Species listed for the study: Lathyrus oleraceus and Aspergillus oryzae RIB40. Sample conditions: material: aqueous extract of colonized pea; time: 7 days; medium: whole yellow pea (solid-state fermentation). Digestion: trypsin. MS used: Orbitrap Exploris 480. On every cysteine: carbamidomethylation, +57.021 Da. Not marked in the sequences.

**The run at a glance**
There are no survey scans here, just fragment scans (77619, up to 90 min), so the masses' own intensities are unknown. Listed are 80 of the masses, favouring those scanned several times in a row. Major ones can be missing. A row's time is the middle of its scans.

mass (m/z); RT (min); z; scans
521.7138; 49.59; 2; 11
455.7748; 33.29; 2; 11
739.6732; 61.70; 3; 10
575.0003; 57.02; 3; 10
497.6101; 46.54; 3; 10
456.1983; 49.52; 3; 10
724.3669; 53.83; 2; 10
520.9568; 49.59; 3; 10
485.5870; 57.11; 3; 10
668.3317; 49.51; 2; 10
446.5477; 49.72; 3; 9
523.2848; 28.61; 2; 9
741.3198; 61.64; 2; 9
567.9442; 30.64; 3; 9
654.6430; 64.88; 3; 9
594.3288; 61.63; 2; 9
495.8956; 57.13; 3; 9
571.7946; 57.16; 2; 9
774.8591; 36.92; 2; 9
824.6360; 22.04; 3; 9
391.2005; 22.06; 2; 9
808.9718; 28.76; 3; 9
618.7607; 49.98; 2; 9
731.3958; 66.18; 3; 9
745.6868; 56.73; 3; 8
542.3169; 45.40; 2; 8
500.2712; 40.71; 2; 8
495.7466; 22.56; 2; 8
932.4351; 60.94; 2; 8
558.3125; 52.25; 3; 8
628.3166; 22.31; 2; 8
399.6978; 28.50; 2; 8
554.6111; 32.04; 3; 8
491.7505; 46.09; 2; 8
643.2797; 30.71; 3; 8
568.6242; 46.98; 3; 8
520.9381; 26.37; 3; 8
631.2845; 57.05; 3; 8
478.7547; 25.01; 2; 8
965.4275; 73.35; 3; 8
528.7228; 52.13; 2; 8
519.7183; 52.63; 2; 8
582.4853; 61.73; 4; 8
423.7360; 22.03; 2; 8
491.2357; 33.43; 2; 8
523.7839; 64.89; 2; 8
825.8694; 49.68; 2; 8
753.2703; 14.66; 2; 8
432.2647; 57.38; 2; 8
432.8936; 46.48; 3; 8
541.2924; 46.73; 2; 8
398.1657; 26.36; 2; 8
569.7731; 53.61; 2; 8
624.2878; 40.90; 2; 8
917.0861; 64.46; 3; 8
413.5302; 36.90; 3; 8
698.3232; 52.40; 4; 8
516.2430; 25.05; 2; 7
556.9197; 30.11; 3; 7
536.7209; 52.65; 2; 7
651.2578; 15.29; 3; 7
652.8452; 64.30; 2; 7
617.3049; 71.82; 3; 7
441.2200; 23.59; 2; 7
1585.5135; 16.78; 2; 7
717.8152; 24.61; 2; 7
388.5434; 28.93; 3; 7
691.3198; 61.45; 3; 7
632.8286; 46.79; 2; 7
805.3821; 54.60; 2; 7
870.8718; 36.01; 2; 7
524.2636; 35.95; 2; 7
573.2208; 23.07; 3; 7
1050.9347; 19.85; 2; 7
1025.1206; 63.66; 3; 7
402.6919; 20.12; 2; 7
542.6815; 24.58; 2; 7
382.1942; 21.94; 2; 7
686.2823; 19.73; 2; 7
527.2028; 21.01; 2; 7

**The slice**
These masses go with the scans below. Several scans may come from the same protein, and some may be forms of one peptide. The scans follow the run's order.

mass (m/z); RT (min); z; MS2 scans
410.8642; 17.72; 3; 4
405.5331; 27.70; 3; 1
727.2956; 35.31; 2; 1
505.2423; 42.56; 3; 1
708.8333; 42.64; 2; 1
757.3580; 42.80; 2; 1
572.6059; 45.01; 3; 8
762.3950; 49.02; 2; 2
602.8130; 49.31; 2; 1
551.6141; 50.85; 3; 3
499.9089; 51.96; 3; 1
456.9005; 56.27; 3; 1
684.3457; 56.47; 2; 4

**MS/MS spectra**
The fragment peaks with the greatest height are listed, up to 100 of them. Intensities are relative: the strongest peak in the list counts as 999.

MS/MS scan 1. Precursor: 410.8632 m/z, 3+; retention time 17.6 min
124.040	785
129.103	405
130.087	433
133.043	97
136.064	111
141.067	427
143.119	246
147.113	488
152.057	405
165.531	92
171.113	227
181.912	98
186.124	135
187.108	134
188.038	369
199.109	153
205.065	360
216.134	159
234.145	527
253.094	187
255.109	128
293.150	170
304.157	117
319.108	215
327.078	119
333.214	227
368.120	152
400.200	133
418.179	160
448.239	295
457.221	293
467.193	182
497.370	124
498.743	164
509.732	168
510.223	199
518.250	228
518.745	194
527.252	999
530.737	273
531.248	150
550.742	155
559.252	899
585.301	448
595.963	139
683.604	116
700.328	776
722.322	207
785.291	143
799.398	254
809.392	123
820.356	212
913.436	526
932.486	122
Candidate: LGM[Oxidation]NVDHDVSK (prob. 0.99)
Source protein: DNA, SC005 (AO090005000386, Q2USK9)
Ions assigned:
129.103  y1-H2O
130.087  y1-NH3
143.119  a2
147.113  y1
171.113  b2
187.108  internal VS
205.065  internal GM[Oxidation]
216.134  y2-H2O
234.145  y2
253.094  internal DH
293.150  y5²⁺
319.108  internal GM[Oxidation]N
333.214  y3
368.120  internal DHD
400.200  y7²⁺
418.179  internal GM[Oxidation]NV
448.239  y4
457.221  y8²⁺
467.193  internal VDHD
498.743  y9-CH4SO²⁺
527.252  y10-CH4SO²⁺
530.737  y9²⁺
550.742  y10-NH3²⁺
559.252  y10²⁺
585.301  y5
700.328  y6
799.398  y7
913.436  y8

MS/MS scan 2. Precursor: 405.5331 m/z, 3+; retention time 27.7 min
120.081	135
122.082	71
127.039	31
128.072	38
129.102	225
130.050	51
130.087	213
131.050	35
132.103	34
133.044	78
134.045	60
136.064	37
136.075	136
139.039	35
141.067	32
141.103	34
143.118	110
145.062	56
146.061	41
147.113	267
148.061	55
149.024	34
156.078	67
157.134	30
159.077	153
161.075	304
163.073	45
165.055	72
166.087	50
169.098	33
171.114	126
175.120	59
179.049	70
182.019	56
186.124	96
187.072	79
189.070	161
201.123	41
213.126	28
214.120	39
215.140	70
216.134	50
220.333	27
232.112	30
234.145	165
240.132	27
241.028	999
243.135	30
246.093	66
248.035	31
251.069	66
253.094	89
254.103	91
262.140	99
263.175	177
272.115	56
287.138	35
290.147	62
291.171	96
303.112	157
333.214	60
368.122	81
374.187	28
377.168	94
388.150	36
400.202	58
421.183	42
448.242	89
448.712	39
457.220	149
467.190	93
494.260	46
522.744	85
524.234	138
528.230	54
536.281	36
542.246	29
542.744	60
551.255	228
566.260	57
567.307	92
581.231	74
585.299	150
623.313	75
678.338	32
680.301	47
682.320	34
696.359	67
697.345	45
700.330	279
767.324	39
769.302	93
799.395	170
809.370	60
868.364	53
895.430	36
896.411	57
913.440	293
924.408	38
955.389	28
Compared with scan 1, this peptide measures about 15.99 Da lighter. Recurring here: that scan's y3, y4, y5, y6, y7, y7²⁺, y8 and y8²⁺. Shifted by that mass, divided by the ion's charge: scan 1's y9²⁺ to 522.744, y10²⁺ to 551.255.
Candidate: LGMNVDHDVSK (prob. 0.99)
Source protein: DNA, SC005 (AO090005000386, Q2USK9)
Ions assigned:
129.102  y1-H2O
130.087  y1-NH3
143.118  a2
147.113  y1
171.114  b2
216.134  y2-H2O
234.145  y2
303.112  internal GMN
333.214  y3
368.122  internal DHD
400.202  y7²⁺
448.242  y4
448.712  y8-NH3²⁺
457.220  y8²⁺
467.190  internal VDHD
522.744  y9²⁺
542.246  y10-H2O²⁺
542.744  y10-NH3²⁺
551.255  y10²⁺
585.299  y5
682.320  y6-H2O
700.330  y6
799.395  y7
895.430  y8-H2O
896.411  y8-NH3
913.440  y8

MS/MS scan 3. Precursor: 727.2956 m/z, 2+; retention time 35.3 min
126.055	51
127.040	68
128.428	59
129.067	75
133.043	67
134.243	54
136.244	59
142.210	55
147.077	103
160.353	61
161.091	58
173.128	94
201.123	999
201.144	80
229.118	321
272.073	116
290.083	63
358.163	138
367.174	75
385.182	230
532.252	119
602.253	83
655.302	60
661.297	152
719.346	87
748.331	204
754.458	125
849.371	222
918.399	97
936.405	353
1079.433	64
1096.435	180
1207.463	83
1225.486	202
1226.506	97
Candidate: DIECSTSEFHTQ (prob. 0.99)
Source protein: DNA, SC005 (AO090005000386, Q2USK9)
Ions assigned:
129.067  y1-H2O
133.043  immonium C(cam)
147.077  y1
201.123  a2
229.118  b2
272.073  internal EC-H2O
290.083  internal EC
358.163  b3
367.174  y3-H2O
385.182  y3
532.252  y4
661.297  y5
748.331  y6
849.371  y7
918.399  y8-H2O
936.405  y8
1096.435  y9
1207.463  y10-H2O
1225.486  y10

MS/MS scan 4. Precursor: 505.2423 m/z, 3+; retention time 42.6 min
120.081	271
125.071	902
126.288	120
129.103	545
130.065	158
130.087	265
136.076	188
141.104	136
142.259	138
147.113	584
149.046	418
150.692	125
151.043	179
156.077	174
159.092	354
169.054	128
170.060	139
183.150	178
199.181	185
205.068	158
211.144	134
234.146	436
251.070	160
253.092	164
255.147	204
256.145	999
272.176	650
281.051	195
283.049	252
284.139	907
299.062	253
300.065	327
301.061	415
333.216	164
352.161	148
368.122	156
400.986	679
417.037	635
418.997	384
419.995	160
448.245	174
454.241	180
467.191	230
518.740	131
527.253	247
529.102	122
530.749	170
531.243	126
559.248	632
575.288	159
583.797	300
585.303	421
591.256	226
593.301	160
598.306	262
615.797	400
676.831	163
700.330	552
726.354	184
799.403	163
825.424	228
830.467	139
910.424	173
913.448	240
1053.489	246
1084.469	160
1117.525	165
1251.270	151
Relative to scan 1, this peptide measures about 283.14 Da heavier. The peaks in common include scan 1's y3, y4, y5, y6, y7, y8, y9²⁺ and y10²⁺. Moved by the same mass: that scan's b2 to 454.241 (b4 here).
Candidate: PWLGM[Oxidation]NVDHDVSK (prob. 0.99)
Source protein: DNA, SC005 (AO090005000386, Q2USK9)
Ions assigned:
129.103  y1-H2O
130.087  y1-NH3
147.113  y1
159.092  immonium W
234.146  y2
256.145  a2
284.139  b2
333.216  y3
352.161  internal VDH
368.122  internal DHD
448.245  y4
454.241  b4
467.191  internal VDHD
527.253  y10-CH4SO²⁺
530.749  y9²⁺
559.248  y10²⁺
583.797  y11-CH4SO²⁺
585.303  y5
591.256  b10²⁺
615.797  y11²⁺
700.330  y6
799.403  y7
913.448  y8

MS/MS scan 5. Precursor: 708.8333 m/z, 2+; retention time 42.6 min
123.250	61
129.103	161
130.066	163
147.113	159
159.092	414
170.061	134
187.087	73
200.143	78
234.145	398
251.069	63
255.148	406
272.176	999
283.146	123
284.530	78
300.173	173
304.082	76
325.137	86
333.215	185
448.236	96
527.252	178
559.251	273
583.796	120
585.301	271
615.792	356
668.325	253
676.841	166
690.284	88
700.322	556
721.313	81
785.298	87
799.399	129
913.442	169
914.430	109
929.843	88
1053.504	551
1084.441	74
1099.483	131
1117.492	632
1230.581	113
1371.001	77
Relative to scan 4, the neutral mass is about 97.05 Da lighter. Recurring here: that scan's y3, y4, y5, y6, y7, y8, y10²⁺ and y11²⁺.
Candidate: WLGM[Oxidation]NVDHDVSK (prob. 0.99)
Source protein: DNA, SC005 (AO090005000386, Q2USK9)
Ions assigned:
129.103  y1-H2O
147.113  y1
159.092  immonium W
234.145  y2
272.176  a2
300.173  b2
333.215  y3
448.236  y4
527.252  y10-CH4SO²⁺
559.251  y10²⁺
583.796  y11-CH4SO²⁺
585.301  y5
615.792  y11²⁺
700.322  y6
799.399  y7
913.442  y8
1053.504  y10-CH4SO
1084.441  b9
1099.483  y10-H2O
1117.492  y10
1230.581  y11

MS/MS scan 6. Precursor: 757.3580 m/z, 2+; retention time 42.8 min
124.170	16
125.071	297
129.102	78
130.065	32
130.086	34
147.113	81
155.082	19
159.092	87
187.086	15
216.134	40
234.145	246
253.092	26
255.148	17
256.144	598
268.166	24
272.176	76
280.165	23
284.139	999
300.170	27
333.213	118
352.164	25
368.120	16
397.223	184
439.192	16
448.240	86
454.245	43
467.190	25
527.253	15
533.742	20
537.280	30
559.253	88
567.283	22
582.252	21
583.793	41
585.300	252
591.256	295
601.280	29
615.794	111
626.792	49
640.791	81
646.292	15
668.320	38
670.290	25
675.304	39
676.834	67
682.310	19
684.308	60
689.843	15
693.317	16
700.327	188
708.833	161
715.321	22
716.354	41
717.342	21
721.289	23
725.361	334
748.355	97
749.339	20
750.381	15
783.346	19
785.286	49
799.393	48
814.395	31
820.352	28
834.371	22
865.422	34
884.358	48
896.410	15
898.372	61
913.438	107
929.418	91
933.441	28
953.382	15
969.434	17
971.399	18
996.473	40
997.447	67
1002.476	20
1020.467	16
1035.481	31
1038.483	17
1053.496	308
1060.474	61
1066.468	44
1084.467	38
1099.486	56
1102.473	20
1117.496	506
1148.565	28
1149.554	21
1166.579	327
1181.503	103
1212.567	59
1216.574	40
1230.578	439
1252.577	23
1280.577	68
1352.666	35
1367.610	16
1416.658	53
Same neutral mass as scan 4, in a different charge state and at about the same time. Recurring here: that scan's y3, y4, y5, y6, y7, y8, y10²⁺ and y11²⁺.
Candidate: PWLGM[Oxidation]NVDHDVSK (prob. 0.99)
Source protein: DNA, SC005 (AO090005000386, Q2USK9)
Ions assigned:
129.102  y1-H2O
130.086  y1-NH3
147.113  y1
159.092  immonium W
216.134  y2-H2O
234.145  y2
253.092  internal DH
256.144  a2
272.176  internal WL-CO
284.139  b2
300.170  internal WL
333.213  y3
352.164  internal VDH
368.120  internal DHD
397.223  b3
439.192  internal HDVS
448.240  y4
454.245  b4
467.190  internal VDHD
527.253  y10-CH4SO²⁺
533.742  b9²⁺
537.280  b5-CH4SO
559.253  y10²⁺
567.283  y5-H2O
582.252  b10-H2O²⁺
583.793  y11-CH4SO²⁺
585.300  y5
591.256  b10²⁺
601.280  b5
615.794  y11²⁺
640.791  b11²⁺
675.304  b12-H2O²⁺
676.834  y12-CH4SO²⁺
682.310  y6-H2O
684.308  b12²⁺
700.327  y6
708.833  y12²⁺
715.321  b6
725.361  prec-CH4SO²⁺
748.355  prec-H2O²⁺
799.393  y7
814.395  b7
865.422  b8-CH4SO
896.410  y8-NH3
913.438  y8
929.418  b8
996.473  y9-CH4SO
1002.476  b9-CH4SO
1038.483  a9
1053.496  y10-CH4SO
1060.474  y9
1066.468  b9
1099.486  y10-H2O
1117.496  y10
1166.579  y11-CH4SO
1181.503  b10
1212.567  y11-H2O
1216.574  b11-CH4SO
1230.578  y11
1252.577  a11
1280.577  b11
1352.666  y12-CH4SO
1367.610  b12
1416.658  y12

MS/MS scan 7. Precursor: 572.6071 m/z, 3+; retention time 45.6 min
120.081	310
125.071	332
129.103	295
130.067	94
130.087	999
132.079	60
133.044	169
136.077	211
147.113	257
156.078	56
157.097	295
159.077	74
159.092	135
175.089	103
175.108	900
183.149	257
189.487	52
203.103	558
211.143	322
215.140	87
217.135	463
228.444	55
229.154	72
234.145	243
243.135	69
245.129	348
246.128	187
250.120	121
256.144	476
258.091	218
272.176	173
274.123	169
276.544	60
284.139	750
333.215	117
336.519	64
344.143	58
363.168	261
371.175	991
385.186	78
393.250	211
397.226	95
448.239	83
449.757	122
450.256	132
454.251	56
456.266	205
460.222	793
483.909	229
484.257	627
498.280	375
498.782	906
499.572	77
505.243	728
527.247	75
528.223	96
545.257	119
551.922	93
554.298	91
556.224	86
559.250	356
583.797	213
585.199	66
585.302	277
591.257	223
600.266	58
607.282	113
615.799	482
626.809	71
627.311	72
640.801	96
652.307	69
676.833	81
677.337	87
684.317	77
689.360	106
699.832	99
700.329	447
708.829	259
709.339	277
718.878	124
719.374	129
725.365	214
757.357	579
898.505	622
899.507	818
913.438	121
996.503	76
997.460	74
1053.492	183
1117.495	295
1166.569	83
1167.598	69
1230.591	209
Against scan 4, the neutral mass is about 202.09 Da heavier. The peaks in common include scan 4's y2, y3, y4, y5, y6, y8, y10²⁺ and y11²⁺.
Candidate: TTPWLGM[Oxidation]NVDHDVSK (prob. 0.99)
Source protein: DNA, SC005 (AO090005000386, Q2USK9)
Ions assigned:
129.103  y1-H2O
130.087  y1-NH3
147.113  y1
159.092  immonium W
175.108  a2
203.103  b2
234.145  y2
333.215  y3
385.186  internal TPW
397.226  internal PWL
448.239  y4
505.243  y13³⁺
559.250  y10²⁺
583.797  y11-CH4SO²⁺
585.302  y5
607.282  y11-NH3²⁺
615.799  y11²⁺
676.833  y12-CH4SO²⁺
677.337  y12-CH4SO²⁺ M+1
699.832  y12-H2O²⁺
700.329  y6
708.829  y12²⁺
725.365  y13-CH4SO²⁺
757.357  y13²⁺
913.438  y8
1053.492  y10-CH4SO
1117.495  y10
1230.591  y11

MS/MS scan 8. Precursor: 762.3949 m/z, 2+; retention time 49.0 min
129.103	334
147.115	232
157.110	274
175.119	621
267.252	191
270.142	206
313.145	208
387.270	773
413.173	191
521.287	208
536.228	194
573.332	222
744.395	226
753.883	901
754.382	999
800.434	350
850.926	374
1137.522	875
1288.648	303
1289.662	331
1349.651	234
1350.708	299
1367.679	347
Candidate: RYEYIPEADVIR (prob. 0.80)
Source protein: DNA, SC005 (AO090005000386, Q2USK9), if the peptide is right
Ions assigned:
175.119  y1
387.270  y3
573.332  y5
753.883  prec-NH3²⁺
754.382  prec-NH3²⁺ M+1
1137.522  b9
1349.651  b11
1367.679  y11

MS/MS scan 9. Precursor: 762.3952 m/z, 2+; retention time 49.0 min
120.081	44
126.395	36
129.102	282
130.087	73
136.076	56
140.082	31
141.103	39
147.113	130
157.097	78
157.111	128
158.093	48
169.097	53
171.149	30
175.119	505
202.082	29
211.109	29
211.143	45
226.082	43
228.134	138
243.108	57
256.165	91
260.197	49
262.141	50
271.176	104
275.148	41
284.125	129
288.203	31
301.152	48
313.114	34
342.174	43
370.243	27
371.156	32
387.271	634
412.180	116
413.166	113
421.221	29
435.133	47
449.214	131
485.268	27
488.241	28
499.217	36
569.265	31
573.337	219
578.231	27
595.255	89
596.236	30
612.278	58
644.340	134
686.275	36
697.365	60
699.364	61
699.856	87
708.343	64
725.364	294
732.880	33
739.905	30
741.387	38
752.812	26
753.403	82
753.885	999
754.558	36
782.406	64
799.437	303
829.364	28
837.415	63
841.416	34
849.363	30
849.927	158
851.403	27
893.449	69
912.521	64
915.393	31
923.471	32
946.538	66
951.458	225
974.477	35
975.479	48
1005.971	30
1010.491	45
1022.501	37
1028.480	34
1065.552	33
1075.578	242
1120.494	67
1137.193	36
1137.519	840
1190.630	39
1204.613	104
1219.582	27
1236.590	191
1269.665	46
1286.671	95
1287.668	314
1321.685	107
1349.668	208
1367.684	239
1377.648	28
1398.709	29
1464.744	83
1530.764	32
Candidate: RYEYIPEADVIR (prob. 0.99)
Source protein: DNA, SC005 (AO090005000386, Q2USK9)
Ions assigned:
136.076  immonium Y
158.093  y1-NH3
175.119  y1
211.143  internal IP
271.176  y2-NH3
288.203  y2
370.243  y3-NH3
387.271  y3
413.166  internal PEAD
421.221  a3
449.214  b3
485.268  y4-NH3
569.265  b9²⁺
573.337  y5
595.255  b4-NH3
612.278  b4
697.365  a5
708.343  b5-NH3
725.364  b5
753.885  prec-NH3²⁺
782.406  y7-NH3
799.437  y7
912.521  y8
951.458  b7
1022.501  b8
1075.578  y9
1120.494  b9-NH3
1137.519  b9
1204.613  y10
1236.590  b10
1321.685  a11
1349.668  b11
1367.684  y11

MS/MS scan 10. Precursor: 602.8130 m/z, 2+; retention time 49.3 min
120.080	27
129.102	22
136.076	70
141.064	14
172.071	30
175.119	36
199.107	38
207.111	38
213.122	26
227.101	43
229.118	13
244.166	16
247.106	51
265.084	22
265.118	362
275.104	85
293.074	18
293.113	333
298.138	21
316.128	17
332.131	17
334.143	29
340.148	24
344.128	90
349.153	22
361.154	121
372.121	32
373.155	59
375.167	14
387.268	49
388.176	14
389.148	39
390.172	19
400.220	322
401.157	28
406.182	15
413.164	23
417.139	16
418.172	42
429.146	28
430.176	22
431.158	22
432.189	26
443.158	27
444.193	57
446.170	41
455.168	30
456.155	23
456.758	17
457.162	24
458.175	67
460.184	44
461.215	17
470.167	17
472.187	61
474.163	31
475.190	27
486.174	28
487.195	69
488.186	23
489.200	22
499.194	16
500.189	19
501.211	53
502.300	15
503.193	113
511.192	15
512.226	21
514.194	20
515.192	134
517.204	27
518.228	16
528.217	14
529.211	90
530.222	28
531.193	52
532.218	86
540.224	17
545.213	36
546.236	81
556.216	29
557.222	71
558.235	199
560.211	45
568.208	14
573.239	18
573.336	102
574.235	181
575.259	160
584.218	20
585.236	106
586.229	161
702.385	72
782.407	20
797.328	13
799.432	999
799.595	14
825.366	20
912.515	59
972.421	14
Against scan 9, this peptide measures about 319.16 Da lighter. Recurring here: scan 9's y1, y3, y5, y7 and y8. Moved by the same mass: scan 9's b4 to 293.113 (b2 here).
Candidate: EYIPEADVIR (prob. 0.99)
Source protein: DNA, SC005 (AO090005000386, Q2USK9)
Ions assigned:
136.076  immonium Y
175.119  y1
199.107  internal PE-CO
227.101  internal PE
265.118  a2
275.104  b2-H2O
293.113  b2
298.138  internal PEA
387.268  y3
400.220  y7²⁺
413.164  internal PEAD
456.758  y8²⁺
502.300  y4
573.336  y5
702.385  y6
782.407  y7-NH3
799.432  y7
912.515  y8

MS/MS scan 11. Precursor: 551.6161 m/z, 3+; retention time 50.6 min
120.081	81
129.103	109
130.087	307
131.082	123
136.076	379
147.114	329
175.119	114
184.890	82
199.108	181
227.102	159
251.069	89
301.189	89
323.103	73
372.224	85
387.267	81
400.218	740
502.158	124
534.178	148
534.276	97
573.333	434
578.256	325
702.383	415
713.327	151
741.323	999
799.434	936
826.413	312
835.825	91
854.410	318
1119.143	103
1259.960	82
Compared with scan 9, this peptide measures about 129.05 Da heavier. The peaks in common include scan 9's y1, y3, y5 and y7. Shifted by that mass: scan 9's b3 to 578.256 (b4 here), b4 to 741.323 (b5 here), b5 to 854.410 (b6 here).
Candidate: ERYEYIPEADVIR (prob. 0.99)
Source protein: DNA, SC005 (AO090005000386, Q2USK9)
Ions assigned:
136.076  immonium Y
175.119  y1
199.108  internal PE-CO
227.102  internal PE
387.267  y3
400.218  y7²⁺
573.333  y5
578.256  b4
702.383  y6
713.327  a5
741.323  b5
799.434  y7
826.413  a6
854.410  b6

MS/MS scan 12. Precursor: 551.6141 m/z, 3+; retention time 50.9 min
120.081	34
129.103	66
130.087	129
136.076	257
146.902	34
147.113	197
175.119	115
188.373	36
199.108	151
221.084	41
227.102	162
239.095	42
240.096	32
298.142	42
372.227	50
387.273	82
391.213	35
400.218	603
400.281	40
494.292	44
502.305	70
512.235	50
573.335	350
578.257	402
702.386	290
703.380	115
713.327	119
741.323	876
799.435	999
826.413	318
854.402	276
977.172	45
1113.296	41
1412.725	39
Same precursor as scan 11 and at about the same time. Shared peaks include that scan's b5, b6, y1, y3, y5, y6, y7 and y7²⁺.
Candidate: ERYEYIPEADVIR (prob. 0.99)
Source protein: DNA, SC005 (AO090005000386, Q2USK9)
Ions assigned:
136.076  immonium Y
175.119  y1
199.108  internal PE-CO
227.102  internal PE
298.142  internal PEA
387.273  y3
391.213  y7-H2O²⁺
400.218  y7²⁺
502.305  y4
512.235  internal PEADV
573.335  y5
578.257  b4
702.386  y6
713.327  a5
741.323  b5
799.435  y7
826.413  a6
854.402  b6

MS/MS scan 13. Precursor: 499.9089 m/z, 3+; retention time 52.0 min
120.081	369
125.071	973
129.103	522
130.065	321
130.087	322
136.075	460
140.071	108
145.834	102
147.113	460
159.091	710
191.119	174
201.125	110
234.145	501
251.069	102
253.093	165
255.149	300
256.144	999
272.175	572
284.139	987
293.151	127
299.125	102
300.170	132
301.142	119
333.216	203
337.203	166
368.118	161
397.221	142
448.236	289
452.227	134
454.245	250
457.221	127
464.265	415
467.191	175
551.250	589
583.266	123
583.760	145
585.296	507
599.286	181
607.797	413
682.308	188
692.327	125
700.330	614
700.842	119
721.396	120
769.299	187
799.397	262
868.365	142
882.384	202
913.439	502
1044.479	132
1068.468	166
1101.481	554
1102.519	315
Compared with scan 6, this peptide measures about 16.00 Da lighter. Recurring here: scan 6's b3, b4, y1, y2, y3, y4, y6 and y7. Shifted by that mass, divided by the ion's charge: that scan's b5 to 585.296, b8 to 913.439, b10²⁺ to 583.266, y9 to 1044.479, y10 to 1101.481.
Candidate: PWLGMNVDHDVSK (prob. 0.99)
Source protein: DNA, SC005 (AO090005000386, Q2USK9)
Ions assigned:
129.103  y1-H2O
130.087  y1-NH3
147.113  y1
159.091  immonium W
234.145  y2
253.093  internal DH
256.144  a2
272.175  internal WL-CO
284.139  b2
293.151  y5²⁺
300.170  internal WL
333.216  y3
368.118  internal DHD
397.221  b3
448.236  y4
454.245  b4
457.221  y8²⁺
467.191  internal VDHD
551.250  y10²⁺
583.266  b10²⁺
585.296  b5
599.286  y11-NH3²⁺
607.797  y11²⁺
682.308  b6-NH3
692.327  y12-NH3²⁺
700.330  y6
700.842  y12²⁺
799.397  y7
913.439  b8
1044.479  y9
1101.481  y10

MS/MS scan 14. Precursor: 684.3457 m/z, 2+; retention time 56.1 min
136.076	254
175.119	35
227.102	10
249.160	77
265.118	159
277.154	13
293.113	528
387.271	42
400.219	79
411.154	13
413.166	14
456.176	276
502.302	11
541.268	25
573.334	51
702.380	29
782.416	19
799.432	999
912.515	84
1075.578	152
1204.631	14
Compared with scan 9, the neutral mass is about 156.10 Da lighter. Shared peaks include scan 9's y1, y3, y5, y7, y8, y9 and y10. Moved by the same mass: that scan's b3 to 293.113 (b2 here), b4 to 456.176 (b3 here).
Candidate: YEYIPEADVIR (prob. 0.99)
Source protein: DNA, SC005 (AO090005000386, Q2USK9)
Ions assigned:
136.076  immonium Y
175.119  y1
227.102  internal PE
249.160  internal YI-CO
265.118  a2
277.154  internal YI
293.113  b2
387.271  y3
400.219  y7²⁺
413.166  internal PEAD
456.176  b3
502.302  y4
573.334  y5
702.380  y6
799.432  y7
912.515  y8
1075.578  y9
1204.631  y10

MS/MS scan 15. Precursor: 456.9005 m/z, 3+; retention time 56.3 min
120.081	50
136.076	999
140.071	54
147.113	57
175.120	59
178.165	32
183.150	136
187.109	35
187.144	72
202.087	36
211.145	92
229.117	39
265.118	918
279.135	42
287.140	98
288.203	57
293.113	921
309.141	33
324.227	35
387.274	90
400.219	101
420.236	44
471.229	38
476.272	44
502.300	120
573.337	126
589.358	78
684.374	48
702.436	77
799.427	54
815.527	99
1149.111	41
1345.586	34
Candidate: YEYIPEADVIR selected as M+1 (prob. 0.99)
Source protein: DNA, SC005 (AO090005000386, Q2USK9)
Ions assigned:
136.076  immonium Y
175.120  y1
183.150  internal IP-CO
211.145  internal IP
265.118  a2
288.203  y2
293.113  b2
387.274  y3
400.219  y7²⁺
502.300  y4
573.337  y5
684.374  y6-H2O
799.427  y7

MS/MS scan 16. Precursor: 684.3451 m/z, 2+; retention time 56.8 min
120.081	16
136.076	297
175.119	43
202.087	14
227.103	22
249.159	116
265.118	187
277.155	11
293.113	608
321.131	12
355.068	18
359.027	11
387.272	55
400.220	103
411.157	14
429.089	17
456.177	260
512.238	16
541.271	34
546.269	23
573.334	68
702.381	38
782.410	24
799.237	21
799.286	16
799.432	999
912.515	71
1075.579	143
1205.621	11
The same precursor as scan 14. Shared peaks include that scan's y1, y3, y5, y6, y7, y7²⁺, y8 and y9.
Candidate: YEYIPEADVIR (prob. 0.99)
Source protein: DNA, SC005 (AO090005000386, Q2USK9)
Ions assigned:
136.076  immonium Y
175.119  y1
227.103  internal PE
249.159  internal YI-CO
265.118  a2
277.155  internal YI
293.113  b2
387.272  y3
400.220  y7²⁺
456.177  b3
512.238  internal PEADV
573.334  y5
702.381  y6
782.410  y7-NH3
799.432  y7
912.515  y8
1075.579  y9

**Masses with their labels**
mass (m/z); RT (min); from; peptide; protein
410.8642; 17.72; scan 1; LGM[Oxidation]NVDHDVSK; DNA, SC005 (Q2USK9)
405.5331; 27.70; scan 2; LGMNVDHDVSK; DNA, SC005 (Q2USK9)
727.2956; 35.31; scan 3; DIECSTSEFHTQ; DNA, SC005 (Q2USK9)
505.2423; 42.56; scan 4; PWLGM[Oxidation]NVDHDVSK; DNA, SC005 (Q2USK9)
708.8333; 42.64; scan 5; WLGM[Oxidation]NVDHDVSK; DNA, SC005 (Q2USK9)
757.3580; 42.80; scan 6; PWLGM[Oxidation]NVDHDVSK; DNA, SC005 (Q2USK9)
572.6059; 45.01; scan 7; TTPWLGM[Oxidation]NVDHDVSK; DNA, SC005 (Q2USK9)
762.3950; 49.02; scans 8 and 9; RYEYIPEADVIR; DNA, SC005 (Q2USK9)
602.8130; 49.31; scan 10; EYIPEADVIR; DNA, SC005 (Q2USK9)
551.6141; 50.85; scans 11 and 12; ERYEYIPEADVIR; DNA, SC005 (Q2USK9)
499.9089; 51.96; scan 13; PWLGMNVDHDVSK; DNA, SC005 (Q2USK9)
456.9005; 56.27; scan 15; YEYIPEADVIR selected as M+1; DNA, SC005 (Q2USK9)
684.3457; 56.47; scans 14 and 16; YEYIPEADVIR; DNA, SC005 (Q2USK9)

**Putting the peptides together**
- Scans 1, 2, 3, 4, 5, 6, 7, 9, 10, 11, 12, 13, 14, 15 and 16: 9 peptides of DNA, SC005 (AO090005000386, Q2USK9). These scans cover residues 127-153 and 199-211 of its 284 residues. Scan 8 may belong here too.